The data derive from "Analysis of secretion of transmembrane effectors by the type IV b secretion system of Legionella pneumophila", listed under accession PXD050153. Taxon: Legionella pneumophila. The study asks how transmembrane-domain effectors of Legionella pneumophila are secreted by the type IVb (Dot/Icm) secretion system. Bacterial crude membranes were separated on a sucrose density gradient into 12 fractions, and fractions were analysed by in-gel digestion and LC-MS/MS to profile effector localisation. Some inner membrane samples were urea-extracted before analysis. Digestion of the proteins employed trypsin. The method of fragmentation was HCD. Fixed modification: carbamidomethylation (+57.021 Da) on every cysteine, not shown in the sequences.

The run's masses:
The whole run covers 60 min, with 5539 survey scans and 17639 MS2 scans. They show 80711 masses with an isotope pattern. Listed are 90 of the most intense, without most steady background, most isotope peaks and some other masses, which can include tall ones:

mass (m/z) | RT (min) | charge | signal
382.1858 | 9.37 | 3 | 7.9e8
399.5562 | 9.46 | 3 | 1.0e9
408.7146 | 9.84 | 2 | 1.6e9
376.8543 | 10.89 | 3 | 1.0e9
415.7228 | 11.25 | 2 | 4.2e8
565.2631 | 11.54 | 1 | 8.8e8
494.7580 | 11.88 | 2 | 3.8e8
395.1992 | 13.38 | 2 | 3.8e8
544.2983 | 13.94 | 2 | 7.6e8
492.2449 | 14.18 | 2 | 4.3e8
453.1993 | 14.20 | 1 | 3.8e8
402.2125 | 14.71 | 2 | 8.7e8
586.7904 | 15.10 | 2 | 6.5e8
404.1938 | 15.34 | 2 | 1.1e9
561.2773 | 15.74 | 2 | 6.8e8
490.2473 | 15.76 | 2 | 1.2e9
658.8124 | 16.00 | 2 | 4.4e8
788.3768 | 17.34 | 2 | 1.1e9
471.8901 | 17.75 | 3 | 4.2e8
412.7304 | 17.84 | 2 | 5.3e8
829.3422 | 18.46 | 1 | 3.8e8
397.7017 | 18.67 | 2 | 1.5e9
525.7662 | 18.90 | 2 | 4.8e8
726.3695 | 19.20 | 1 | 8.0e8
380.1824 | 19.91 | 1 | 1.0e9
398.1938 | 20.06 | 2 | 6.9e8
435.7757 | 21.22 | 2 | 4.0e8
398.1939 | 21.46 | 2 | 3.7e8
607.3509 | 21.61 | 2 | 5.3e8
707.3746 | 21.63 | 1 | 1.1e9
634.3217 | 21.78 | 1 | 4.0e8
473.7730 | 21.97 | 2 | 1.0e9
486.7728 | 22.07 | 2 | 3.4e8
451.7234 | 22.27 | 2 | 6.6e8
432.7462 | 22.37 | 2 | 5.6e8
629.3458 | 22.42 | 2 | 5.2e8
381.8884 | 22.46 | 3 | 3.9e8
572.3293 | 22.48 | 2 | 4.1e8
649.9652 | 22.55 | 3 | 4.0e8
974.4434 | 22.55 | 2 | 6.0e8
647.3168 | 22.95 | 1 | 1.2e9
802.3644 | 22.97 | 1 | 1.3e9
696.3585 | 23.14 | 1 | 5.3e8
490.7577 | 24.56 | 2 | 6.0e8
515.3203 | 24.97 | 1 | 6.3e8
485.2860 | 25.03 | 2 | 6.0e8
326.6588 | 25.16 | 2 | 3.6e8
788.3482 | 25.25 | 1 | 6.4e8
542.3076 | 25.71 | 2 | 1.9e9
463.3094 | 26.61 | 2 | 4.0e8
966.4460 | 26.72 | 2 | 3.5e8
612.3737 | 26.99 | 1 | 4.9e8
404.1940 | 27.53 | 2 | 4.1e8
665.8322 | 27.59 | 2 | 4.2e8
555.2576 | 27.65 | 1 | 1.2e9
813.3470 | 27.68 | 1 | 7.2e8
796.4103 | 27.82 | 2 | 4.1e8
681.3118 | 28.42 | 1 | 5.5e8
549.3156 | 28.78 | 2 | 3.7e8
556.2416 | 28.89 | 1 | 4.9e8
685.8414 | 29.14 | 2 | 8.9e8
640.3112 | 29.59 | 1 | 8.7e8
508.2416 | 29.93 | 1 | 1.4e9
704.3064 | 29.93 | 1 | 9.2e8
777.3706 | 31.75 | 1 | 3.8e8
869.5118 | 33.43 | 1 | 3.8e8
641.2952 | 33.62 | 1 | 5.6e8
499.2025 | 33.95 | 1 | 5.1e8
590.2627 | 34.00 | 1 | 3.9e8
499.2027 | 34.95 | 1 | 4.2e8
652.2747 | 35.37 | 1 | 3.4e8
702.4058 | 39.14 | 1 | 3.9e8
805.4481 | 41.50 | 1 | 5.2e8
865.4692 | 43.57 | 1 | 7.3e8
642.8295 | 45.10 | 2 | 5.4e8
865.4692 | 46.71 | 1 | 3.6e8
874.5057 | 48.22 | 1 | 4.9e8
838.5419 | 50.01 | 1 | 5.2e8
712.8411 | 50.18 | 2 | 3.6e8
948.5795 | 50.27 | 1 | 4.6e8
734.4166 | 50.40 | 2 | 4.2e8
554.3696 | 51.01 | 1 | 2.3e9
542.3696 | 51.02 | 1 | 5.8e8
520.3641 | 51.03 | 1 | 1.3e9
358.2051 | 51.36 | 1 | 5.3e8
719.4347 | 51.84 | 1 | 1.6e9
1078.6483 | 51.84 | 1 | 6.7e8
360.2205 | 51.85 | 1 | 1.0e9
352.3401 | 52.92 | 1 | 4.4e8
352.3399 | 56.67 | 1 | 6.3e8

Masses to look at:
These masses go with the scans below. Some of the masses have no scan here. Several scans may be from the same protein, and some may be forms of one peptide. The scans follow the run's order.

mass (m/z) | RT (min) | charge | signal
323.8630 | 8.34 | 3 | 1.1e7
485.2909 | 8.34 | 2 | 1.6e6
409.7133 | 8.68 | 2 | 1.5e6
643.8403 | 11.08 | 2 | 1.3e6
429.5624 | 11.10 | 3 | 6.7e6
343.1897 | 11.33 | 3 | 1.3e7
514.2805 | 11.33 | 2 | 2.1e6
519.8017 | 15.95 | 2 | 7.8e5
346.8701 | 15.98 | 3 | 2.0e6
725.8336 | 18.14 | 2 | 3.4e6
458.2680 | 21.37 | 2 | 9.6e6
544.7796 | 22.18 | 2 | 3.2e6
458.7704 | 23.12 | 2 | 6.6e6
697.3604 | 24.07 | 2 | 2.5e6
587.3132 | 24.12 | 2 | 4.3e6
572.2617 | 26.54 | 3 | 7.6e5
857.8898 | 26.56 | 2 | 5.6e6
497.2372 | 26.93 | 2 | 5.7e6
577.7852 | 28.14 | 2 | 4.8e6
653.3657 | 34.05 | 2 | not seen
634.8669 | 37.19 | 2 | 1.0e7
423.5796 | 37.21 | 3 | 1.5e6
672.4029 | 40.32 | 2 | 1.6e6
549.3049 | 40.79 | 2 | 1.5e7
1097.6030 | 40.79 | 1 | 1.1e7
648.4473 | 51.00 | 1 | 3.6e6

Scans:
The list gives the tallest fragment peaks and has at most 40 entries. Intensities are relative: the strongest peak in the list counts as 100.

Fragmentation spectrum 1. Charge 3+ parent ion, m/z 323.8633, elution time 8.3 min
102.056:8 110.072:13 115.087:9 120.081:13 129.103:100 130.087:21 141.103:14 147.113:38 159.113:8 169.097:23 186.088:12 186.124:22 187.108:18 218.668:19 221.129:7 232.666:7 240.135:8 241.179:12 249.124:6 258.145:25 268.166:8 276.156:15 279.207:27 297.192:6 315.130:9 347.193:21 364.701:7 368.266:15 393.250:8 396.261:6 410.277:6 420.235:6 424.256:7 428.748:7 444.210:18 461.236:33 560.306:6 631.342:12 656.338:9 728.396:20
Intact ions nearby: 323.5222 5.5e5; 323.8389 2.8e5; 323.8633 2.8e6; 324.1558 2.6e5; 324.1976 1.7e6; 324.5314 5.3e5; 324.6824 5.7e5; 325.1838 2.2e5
Matched peaks: 147.113 (y1) | 276.156 (y2) | 347.193 (y3) | 461.236 (y4) | 560.306 (y5) | 631.342 (y6) | 728.396 (y7) | 364.701 (y7 2+) | 428.748 (y8 2+) | 410.277 (b4) | 129.103 (y1-H2O) | 130.087 (y1-NH3) | 258.145 (y2-H2O) | 444.210 (y4-NH3) | 420.235 (y8-NH3 2+) | 393.250 (b4-NH3) | 268.166 (PAV internal) | 297.192 (KPA internal) | 315.130 (NAE internal) | 396.261 (KPAV internal) | 102.056 (Imm-E)
Likeliest peptide: IKPAVNAEK [almost certain]

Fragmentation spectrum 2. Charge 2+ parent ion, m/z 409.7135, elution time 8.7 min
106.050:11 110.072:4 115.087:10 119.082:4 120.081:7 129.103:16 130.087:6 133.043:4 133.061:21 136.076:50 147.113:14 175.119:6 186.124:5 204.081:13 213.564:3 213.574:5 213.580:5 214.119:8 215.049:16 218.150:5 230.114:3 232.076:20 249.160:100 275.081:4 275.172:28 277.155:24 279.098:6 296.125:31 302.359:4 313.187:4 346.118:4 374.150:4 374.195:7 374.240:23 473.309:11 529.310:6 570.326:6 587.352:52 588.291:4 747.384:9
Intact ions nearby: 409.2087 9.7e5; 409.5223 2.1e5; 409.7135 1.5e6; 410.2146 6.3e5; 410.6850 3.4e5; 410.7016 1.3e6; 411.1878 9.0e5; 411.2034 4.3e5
Matched peaks: 147.113 (y1) | 218.150 (y2) | 275.172 (y3) | 374.240 (y4) | 473.309 (y5) | 587.352 (y6) | 747.384 (y7) | 374.195 (y7 2+) | 232.076 (b2) | 346.118 (b3) | 129.103 (y1-H2O) | 130.087 (y1-NH3) | 570.326 (y6-NH3) | 204.081 (a2) | 313.187 (NVV internal) | 374.150 (CNV internal) | 133.043 (Imm-C(cam))
Likeliest peptide: ACNVVGAK [almost certain]

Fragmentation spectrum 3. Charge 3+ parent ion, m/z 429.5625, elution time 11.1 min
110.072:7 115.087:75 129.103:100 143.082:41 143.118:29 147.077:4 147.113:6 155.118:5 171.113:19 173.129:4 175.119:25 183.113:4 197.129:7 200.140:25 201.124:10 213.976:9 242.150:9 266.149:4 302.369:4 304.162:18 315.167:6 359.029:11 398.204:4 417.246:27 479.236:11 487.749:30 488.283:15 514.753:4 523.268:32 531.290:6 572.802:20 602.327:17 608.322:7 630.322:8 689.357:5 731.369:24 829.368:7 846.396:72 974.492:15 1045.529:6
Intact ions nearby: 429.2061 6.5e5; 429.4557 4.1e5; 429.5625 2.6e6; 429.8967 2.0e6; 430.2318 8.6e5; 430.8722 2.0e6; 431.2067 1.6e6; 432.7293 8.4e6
Matched peaks: 175.119 (y1) | 304.162 (y2) | 417.246 (y3) | 488.283 (y4) | 602.327 (y5) | 731.369 (y6) | 846.396 (y7) | 974.492 (y8) | 487.749 (y8 2+) | 1045.529 (y9) | 523.268 (y9 2+) | 572.802 (y10 2+) | 608.322 (y11 2+) | 143.082 (b2) | 242.150 (b3) | 829.368 (y7-NH3) | 479.236 (y8-NH3 2+) | 514.753 (y9-NH3 2+) | 115.087 (a2) | 143.118 (AV-CO internal) | 171.113 (AV internal) | 200.140 (AK internal) | 315.167 (AKD internal)
Likeliest peptide: AAVAKDENALER [almost certain]

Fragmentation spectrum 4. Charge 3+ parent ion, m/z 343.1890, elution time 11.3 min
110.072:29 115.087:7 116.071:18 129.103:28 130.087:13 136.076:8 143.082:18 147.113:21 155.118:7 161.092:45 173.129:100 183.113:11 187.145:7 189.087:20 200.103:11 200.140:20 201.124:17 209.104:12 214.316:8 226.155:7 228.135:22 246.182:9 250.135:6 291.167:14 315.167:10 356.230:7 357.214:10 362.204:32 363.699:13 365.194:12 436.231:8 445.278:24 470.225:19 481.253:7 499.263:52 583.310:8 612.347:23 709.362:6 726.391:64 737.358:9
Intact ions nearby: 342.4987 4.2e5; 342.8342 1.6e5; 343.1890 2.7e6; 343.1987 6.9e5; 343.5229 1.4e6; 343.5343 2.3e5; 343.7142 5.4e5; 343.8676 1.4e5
Matched peaks: 147.113 (y1) | 291.167 (y3) | 362.204 (y4) | 499.263 (y5) | 250.135 (y5 2+) | 612.347 (y6) | 726.391 (y7) | 363.699 (y7 2+) | 189.087 (b2) | 129.103 (y1-H2O) | 130.087 (y1-NH3) | 481.253 (y5-H2O) | 709.362 (y7-NH3) | 161.092 (a2) | 173.129 (SI-CO internal) | 183.113 (SI-H2O internal) | 200.140 (IN-CO internal) | 201.124 (SI internal) | 209.104 (HA internal) | 228.135 (IN internal) | 315.167 (SIN internal) | 365.194 (NIH internal) | 436.231 (NIHA internal) | 110.072 (Imm-H)
Likeliest peptide: TSINIHAGSK [almost certain]

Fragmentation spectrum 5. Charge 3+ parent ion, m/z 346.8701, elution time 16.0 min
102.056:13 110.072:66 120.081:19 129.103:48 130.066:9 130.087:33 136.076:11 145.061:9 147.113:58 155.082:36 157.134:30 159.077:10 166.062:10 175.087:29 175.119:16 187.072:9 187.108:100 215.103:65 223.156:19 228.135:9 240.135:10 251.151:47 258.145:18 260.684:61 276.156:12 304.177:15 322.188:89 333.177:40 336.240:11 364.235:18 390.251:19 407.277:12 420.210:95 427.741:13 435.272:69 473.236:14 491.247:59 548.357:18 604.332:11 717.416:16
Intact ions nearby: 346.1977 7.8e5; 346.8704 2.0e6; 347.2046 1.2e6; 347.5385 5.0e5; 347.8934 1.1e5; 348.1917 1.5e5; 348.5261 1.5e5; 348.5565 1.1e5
Matched peaks: 147.113 (y1) | 276.156 (y2) | 333.177 (y3) | 420.210 (y4) | 491.247 (y5) | 604.332 (y6) | 717.416 (y7) | 427.741 (y8 2+) | 322.188 (b3) | 435.272 (b4) | 548.357 (b5) | 129.103 (y1-H2O) | 130.087 (y1-NH3) | 258.145 (y2-H2O) | 473.236 (y5-H2O) | 304.177 (b3-H2O) | 157.134 (a2) | 407.277 (a4) | 145.061 (SG internal) | 159.077 (AS internal) | 187.072 (GE internal) | 223.156 (IH-CO internal) | 251.151 (IH internal) | 364.235 (IHL internal) | 102.056 (Imm-E) | 110.072 (Imm-H)
Likeliest peptide: AIHLIASGEK [almost certain]

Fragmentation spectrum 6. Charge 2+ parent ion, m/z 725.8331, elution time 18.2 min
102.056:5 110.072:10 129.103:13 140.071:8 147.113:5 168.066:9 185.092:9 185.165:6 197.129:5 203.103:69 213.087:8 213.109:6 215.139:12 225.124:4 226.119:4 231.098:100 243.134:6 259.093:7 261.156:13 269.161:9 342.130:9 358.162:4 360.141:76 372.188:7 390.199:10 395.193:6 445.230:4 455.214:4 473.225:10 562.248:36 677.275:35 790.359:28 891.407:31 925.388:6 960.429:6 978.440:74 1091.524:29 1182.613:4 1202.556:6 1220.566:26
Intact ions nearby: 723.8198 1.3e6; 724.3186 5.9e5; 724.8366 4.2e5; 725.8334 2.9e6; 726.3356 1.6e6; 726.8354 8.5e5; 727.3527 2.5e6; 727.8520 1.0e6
Matched peaks: 147.113 (y1) | 261.156 (y2) | 390.199 (y3) | 562.248 (y5) | 677.275 (y6) | 790.359 (y7) | 891.407 (y8) | 978.440 (y9) | 1091.524 (y10) | 1220.566 (y11) | 231.098 (b2) | 360.141 (b3) | 473.225 (b4) | 129.103 (y1-H2O) | 372.188 (y3-H2O) | 960.429 (y9-H2O) | 1202.556 (y11-H2O) | 213.087 (b2-H2O) | 342.130 (b3-H2O) | 455.214 (b4-H2O) | 203.103 (a2) | 445.230 (a4) | 197.129 (TL-H2O internal) | 215.139 (TL internal) | 225.124 (EL-H2O internal) | 243.134 (EL internal) | 259.093 (EE internal) | 102.056 (Imm-E)
Likeliest peptide: TEELSTLDGDENK [almost certain]

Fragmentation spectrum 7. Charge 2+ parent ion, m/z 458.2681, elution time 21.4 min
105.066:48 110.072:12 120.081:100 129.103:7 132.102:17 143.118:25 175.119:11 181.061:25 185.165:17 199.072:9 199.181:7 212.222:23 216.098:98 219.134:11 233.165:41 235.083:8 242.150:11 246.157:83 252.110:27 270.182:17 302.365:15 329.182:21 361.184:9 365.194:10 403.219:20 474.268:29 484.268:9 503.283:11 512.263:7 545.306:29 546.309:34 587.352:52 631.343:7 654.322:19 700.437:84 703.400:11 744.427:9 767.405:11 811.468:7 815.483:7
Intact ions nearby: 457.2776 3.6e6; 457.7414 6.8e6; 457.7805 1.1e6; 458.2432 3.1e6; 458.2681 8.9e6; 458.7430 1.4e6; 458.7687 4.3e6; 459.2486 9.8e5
Matched peaks: 175.119 (y1) | 246.157 (y2) | 361.184 (y3) | 474.268 (y4) | 587.352 (y5) | 700.437 (y6) | 216.098 (b2) | 329.182 (b3) | 811.468 (y7-NH3) | 199.072 (b2-NH3) | 242.150 (QL internal)
Likeliest peptide: SQLIIDAR [almost certain]

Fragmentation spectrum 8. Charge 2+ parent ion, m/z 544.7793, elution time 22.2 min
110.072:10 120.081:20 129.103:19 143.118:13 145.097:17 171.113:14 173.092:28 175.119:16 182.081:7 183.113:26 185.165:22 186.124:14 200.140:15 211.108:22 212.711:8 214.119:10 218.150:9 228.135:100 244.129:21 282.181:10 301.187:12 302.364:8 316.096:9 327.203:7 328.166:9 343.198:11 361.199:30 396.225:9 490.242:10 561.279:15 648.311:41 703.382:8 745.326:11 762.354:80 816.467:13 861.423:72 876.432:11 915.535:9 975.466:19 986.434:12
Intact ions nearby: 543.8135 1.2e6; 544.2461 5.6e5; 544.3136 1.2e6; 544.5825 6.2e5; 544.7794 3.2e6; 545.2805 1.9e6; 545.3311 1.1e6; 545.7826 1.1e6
Matched peaks: 175.119 (y1) | 361.199 (y2) | 490.242 (y3) | 561.279 (y4) | 648.311 (y5) | 762.354 (y6) | 861.423 (y7) | 975.466 (y8) | 228.135 (b2) | 327.203 (b3) | 745.326 (y6-NH3) | 211.108 (b2-NH3) | 200.140 (a2) | 186.124 (NV-CO internal) | 214.119 (NV internal)
Likeliest peptide: LNVNSAEWR [almost certain]

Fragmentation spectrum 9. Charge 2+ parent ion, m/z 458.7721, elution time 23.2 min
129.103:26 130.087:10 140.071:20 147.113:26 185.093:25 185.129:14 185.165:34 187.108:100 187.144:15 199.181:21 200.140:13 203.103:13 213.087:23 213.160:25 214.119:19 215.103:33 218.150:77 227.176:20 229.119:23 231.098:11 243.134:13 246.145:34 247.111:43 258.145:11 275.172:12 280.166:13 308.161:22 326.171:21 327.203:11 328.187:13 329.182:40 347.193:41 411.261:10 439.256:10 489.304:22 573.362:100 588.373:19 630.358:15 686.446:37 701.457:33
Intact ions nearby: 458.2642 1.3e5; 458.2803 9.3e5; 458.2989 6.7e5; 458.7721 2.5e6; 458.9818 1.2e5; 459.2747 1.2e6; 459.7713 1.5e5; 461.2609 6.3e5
Matched peaks: 147.113 (y1) | 218.150 (y2) | 347.193 (y3) | 573.362 (y5) | 686.446 (y6) | 231.098 (b2) | 129.103 (y1-H2O) | 130.087 (y1-NH3) | 200.140 (y2-H2O) | 329.182 (y3-H2O) | 213.087 (b2-H2O) | 326.171 (b3-H2O) | 439.256 (b4-H2O) | 203.103 (a2)
Likeliest peptide: ETILLEAK [almost certain]

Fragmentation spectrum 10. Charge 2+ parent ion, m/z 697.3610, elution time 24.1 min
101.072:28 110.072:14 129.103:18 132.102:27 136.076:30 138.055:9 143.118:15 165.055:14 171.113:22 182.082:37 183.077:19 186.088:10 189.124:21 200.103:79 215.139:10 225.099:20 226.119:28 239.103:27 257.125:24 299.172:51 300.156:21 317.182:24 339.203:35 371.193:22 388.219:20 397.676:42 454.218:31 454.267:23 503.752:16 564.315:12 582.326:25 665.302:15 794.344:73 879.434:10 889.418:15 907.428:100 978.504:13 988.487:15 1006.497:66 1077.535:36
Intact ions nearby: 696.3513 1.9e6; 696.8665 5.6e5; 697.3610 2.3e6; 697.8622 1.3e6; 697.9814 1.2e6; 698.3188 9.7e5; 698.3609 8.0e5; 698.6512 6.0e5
Matched peaks: 132.102 (y1) | 189.124 (y2) | 317.182 (y3) | 388.219 (y4) | 225.099 (b2) | 665.302 (b6) | 794.344 (b7) | 397.676 (b7 2+) | 907.428 (b8) | 454.218 (b8 2+) | 1006.497 (b9) | 503.752 (b9 2+) | 1077.535 (b10) | 171.113 (y2-H2O) | 299.172 (y3-H2O) | 300.156 (y3-NH3) | 371.193 (y4-NH3) | 889.418 (b8-H2O) | 988.487 (b9-H2O) | 879.434 (a8) | 978.504 (a9) | 186.088 (QG internal) | 200.103 (AQ internal) | 257.125 (AQG internal) | 101.072 (Imm-Q) | 110.072 (Imm-H)
Likeliest peptide: HSPTNQELVAQGL [almost certain]

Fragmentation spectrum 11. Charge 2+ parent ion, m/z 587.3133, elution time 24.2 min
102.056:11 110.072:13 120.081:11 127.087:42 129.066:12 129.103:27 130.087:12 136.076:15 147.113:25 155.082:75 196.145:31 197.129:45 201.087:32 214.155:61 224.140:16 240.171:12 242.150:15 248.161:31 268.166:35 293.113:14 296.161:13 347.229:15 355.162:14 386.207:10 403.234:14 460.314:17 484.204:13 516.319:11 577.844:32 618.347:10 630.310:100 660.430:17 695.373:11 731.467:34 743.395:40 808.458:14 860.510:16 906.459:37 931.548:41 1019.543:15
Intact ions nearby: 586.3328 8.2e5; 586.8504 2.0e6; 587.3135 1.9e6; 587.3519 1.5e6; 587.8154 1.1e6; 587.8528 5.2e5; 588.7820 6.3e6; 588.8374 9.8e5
Matched peaks: 147.113 (y1) | 630.310 (y5) | 743.395 (y6) | 906.459 (y7) | 1019.543 (y8) | 155.082 (b2) | 268.166 (b3) | 129.103 (y1-H2O) | 130.087 (y1-NH3) | 386.207 (y3-H2O) | 127.087 (a2) | 240.171 (a3) | 355.162 (PEQ internal) | 484.204 (PEQE internal) | 102.056 (Imm-E) | 136.076 (Imm-Y)
Likeliest peptide: GPLYLPEQEK [almost certain]

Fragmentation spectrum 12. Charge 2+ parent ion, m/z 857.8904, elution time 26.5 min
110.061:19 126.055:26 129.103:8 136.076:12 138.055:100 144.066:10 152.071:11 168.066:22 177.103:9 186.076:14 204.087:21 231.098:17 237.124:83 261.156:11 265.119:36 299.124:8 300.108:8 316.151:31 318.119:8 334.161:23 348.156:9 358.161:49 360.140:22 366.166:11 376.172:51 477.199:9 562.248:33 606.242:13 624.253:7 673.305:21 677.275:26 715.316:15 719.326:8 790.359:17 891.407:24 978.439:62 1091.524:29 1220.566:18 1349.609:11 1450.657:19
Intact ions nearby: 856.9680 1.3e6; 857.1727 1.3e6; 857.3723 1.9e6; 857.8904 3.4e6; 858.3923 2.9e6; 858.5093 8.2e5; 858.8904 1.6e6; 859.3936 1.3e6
Against scan 6, this peptide measures about 264.11 Da heavier. Shared peaks include that scan's y2, y5, y6, y7, y8, y9, y10 and y11. Shifted by that mass: that scan's b3 to 624.253 (b5 here).
Matched peaks: 261.156 (y2) | 562.248 (y5) | 677.275 (y6) | 790.359 (y7) | 891.407 (y8) | 978.439 (y9) | 1091.524 (y10) | 1220.566 (y11) | 1349.609 (y12) | 1450.657 (y13) | 265.119 (b2) | 366.166 (b3) | 624.253 (b5) | 129.103 (y1-H2O) | 348.156 (b3-H2O) | 477.199 (b4-H2O) | 606.242 (b5-H2O) | 719.326 (b6-H2O) | 237.124 (a2) | 231.098 (TE internal) | 360.140 (TEE internal) | 136.076 (Imm-Y)
Likeliest peptide: TYTEELSTLDGDENK [almost certain]

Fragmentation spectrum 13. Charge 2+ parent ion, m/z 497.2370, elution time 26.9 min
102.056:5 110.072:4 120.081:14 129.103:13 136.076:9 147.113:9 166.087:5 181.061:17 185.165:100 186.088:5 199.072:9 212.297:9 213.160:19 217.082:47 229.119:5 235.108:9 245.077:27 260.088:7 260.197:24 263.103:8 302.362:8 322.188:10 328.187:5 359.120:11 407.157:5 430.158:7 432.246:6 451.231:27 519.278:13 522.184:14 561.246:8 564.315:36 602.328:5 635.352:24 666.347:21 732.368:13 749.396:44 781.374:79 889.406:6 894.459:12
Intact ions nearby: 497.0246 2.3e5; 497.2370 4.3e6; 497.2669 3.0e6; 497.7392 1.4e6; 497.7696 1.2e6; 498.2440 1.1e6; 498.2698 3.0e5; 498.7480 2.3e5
Matched peaks: 166.087 (y1) | 322.188 (y2) | 451.231 (y3) | 564.315 (y4) | 635.352 (y5) | 749.396 (y6) | 245.077 (b2) | 359.120 (b3) | 430.158 (b4) | 732.368 (y6-NH3) | 217.082 (a2) | 102.056 (Imm-E) | 120.081 (Imm-F)
Likeliest peptide: DENALERF [almost certain]

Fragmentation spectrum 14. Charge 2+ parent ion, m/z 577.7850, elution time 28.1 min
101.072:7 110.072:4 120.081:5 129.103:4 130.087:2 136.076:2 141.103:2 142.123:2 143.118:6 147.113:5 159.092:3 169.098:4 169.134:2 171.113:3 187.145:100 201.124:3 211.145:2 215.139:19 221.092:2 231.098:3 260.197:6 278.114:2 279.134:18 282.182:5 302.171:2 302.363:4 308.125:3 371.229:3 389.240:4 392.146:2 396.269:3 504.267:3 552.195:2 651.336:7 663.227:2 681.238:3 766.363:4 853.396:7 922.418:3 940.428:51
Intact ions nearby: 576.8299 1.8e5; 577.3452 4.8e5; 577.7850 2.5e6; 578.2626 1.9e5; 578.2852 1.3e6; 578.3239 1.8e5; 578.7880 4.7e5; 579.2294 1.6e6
Matched peaks: 147.113 (y1) | 260.197 (y2) | 389.240 (y3) | 504.267 (y4) | 651.336 (y5) | 766.363 (y6) | 853.396 (y7) | 940.428 (y8) | 215.139 (b2) | 302.171 (b3) | 129.103 (y1-H2O) | 130.087 (y1-NH3) | 371.229 (y3-H2O) | 922.418 (y8-H2O) | 187.145 (a2) | 201.124 (LS internal) | 392.146 (FDE internal) | 120.081 (Imm-F)
Likeliest peptide: TLSSDFDELK [almost certain]

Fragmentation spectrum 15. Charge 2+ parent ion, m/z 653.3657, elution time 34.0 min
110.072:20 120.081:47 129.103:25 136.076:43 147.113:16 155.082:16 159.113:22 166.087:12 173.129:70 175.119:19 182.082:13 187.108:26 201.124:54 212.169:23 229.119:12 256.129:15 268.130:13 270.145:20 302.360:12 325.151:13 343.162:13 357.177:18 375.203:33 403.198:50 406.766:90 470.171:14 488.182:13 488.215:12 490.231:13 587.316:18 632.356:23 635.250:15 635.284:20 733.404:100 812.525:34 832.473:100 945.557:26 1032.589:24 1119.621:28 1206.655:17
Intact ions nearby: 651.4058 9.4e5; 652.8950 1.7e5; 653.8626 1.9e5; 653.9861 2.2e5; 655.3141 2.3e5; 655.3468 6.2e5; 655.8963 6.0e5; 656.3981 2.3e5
Matched peaks: 175.119 (y1) | 632.356 (y5) | 733.404 (y6) | 832.473 (y7) | 945.557 (y8) | 1032.589 (y9) | 1119.621 (y10) | 1206.655 (y11) | 187.108 (b2) | 256.129 (b3-H2O) | 343.162 (b4-H2O) | 159.113 (a2)
Likeliest peptide: VSSSLVTNIVMR [almost certain]

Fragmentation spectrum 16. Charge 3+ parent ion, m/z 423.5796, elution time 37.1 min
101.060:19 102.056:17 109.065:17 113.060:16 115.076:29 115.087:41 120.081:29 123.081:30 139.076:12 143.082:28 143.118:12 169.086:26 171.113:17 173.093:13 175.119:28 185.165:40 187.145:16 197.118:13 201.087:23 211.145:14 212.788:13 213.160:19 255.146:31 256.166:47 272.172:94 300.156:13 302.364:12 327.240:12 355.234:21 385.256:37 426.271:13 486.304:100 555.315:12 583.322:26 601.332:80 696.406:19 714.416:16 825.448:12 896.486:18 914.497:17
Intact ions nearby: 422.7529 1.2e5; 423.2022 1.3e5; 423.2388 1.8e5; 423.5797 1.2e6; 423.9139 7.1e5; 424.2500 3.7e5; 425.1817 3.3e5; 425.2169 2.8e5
Matched peaks: 175.119 (y1) | 272.172 (y2) | 385.256 (y3) | 486.304 (y4) | 601.332 (y5) | 714.416 (y6) | 914.497 (y8) | 143.082 (b2) | 256.166 (b3) | 355.234 (b4) | 426.271 (b5) | 555.315 (b6) | 255.146 (y2-NH3) | 583.322 (y5-H2O) | 696.406 (y6-H2O) | 825.448 (y7-H2O) | 896.486 (y8-H2O) | 115.087 (a2) | 327.240 (a4) | 143.118 (VA-CO internal) | 171.113 (VA internal) | 173.093 (AE-CO internal) | 185.165 (LV-CO internal) | 201.087 (AE internal) | 211.145 (LP internal) | 213.160 (LV internal) | 300.156 (VAE internal) | 102.056 (Imm-E)
Likeliest peptide: AALVAELDTLPR [almost certain]

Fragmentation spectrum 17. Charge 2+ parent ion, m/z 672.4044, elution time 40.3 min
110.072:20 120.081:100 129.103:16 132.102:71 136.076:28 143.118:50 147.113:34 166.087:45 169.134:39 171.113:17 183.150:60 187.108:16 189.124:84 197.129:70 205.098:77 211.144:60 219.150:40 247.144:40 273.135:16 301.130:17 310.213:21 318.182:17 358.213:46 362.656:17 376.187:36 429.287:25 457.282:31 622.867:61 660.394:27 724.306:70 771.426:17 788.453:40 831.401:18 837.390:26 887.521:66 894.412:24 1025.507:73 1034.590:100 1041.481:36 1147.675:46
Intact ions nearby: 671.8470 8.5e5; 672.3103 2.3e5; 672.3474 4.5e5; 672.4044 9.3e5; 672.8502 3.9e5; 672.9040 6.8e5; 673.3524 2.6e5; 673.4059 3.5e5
Matched peaks: 147.113 (y1) | 660.394 (y6) | 788.453 (y7) | 887.521 (y8) | 1034.590 (y9) | 1147.675 (y10) | 622.867 (y11 2+) | 197.129 (b2) | 310.213 (b3) | 457.282 (b4) | 129.103 (y1-H2O) | 771.426 (y7-NH3) | 169.134 (a2) | 429.287 (a4) | 358.213 (PLF internal) | 120.081 (Imm-F)
Likeliest peptide: VPLFVQTGELIK [almost certain]

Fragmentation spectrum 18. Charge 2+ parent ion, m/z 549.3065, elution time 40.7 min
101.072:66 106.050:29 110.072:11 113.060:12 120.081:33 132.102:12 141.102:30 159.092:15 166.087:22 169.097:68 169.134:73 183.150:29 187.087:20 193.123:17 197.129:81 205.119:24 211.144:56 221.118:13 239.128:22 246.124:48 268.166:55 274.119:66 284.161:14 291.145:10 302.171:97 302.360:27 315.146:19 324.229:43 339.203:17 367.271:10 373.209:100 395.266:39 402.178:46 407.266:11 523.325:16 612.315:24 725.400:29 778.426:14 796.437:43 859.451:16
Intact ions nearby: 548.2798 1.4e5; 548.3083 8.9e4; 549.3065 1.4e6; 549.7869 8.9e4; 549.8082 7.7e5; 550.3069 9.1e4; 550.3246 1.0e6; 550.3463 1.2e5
Matched peaks: 106.050 (y1) | 205.119 (y2) | 302.171 (y3) | 373.209 (y4) | 274.119 (b2) | 402.178 (b3) | 612.315 (b5) | 725.400 (b6) | 796.437 (b7) | 284.161 (y3-H2O) | 778.426 (b7-H2O) | 246.124 (a2) | 268.166 (APV internal) | 324.229 (PII internal) | 339.203 (QPI internal) | 395.266 (PIIA internal) | 101.072 (Imm-Q) | 159.092 (Imm-W)
Likeliest peptide: SWQPIIAPVS [almost certain]

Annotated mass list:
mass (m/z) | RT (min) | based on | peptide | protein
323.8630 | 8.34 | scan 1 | IKPAVNAEK | Sulfate transporter (A0A378K3R2)
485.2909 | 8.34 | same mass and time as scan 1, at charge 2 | IKPAVNAEK | Sulfate transporter (A0A378K3R2)
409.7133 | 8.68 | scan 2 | ACNVVGAK | Sulfate transporter (A0A378K3R2)
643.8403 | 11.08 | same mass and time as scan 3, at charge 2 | AAVAKDENALER | dotC
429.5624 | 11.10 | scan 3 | AAVAKDENALER | dotC
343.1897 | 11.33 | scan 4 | TSINIHAGSK | Sulfate transporter (A0A378K3R2)
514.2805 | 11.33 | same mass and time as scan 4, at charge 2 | TSINIHAGSK | Sulfate transporter (A0A378K3R2)
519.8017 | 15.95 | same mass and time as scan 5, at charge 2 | AIHLIASGEK | gspF
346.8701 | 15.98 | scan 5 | AIHLIASGEK | gspF
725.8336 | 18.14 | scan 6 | TEELSTLDGDENK | Sulfate transporter (A0A378K3R2)
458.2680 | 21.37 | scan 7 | SQLIIDAR | Sulfate transporter (A0A378K3R2)
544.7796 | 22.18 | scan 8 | LNVNSAEWR | dotC
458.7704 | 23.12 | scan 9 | ETILLEAK | Sulfate transporter (A0A378K3R2)
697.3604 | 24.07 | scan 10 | HSPTNQELVAQGL | Sulfate transporter (A0A378K3R2)
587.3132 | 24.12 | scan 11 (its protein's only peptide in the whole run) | GPLYLPEQEK | Lipopeptide (A0A2S6F5K6) (rests on one peptide)
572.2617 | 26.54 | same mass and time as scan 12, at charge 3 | TYTEELSTLDGDENK | Sulfate transporter (A0A378K3R2)
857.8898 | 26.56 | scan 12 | TYTEELSTLDGDENK | Sulfate transporter (A0A378K3R2)
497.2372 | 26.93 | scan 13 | DENALERF | dotC
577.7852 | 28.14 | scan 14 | TLSSDFDELK | Sulfate transporter (A0A378K3R2)
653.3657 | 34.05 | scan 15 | VSSSLVTNIVMR | gspF
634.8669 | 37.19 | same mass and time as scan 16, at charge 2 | AALVAELDTLPR | Sulfate transporter (A0A378K3R2)
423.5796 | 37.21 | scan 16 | AALVAELDTLPR | Sulfate transporter (A0A378K3R2)
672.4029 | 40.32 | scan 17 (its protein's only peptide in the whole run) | VPLFVQTGELIK | efp (rests on one peptide)
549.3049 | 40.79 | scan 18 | SWQPIIAPVS | dotC
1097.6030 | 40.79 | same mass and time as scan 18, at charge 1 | SWQPIIAPVS | dotC
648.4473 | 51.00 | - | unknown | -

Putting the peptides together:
- Scans 1, 2, 4, 6, 7, 9, 10, 12, 14 and 16: 10 peptides of Sulfate transporter (cynT_1, A0A378K3R2). These scans cover residues 149-158, 300-312, 332-341, 466-477, 479-486, 628-635, 667-675, 738-752 and 759-766 of its 768 residues.
- Scans 3, 8, 13 and 18: 4 peptides of DotC (dotC, A0A128XJK1). These scans cover residues 255-276 and 294-303 of its 303 residues.
- Scans 5 and 15: 2 peptides of General secretion pathway protein F (gspF, A0AAN5T9X2). These scans cover residues 288-299 and 329-338 of its 399 residues.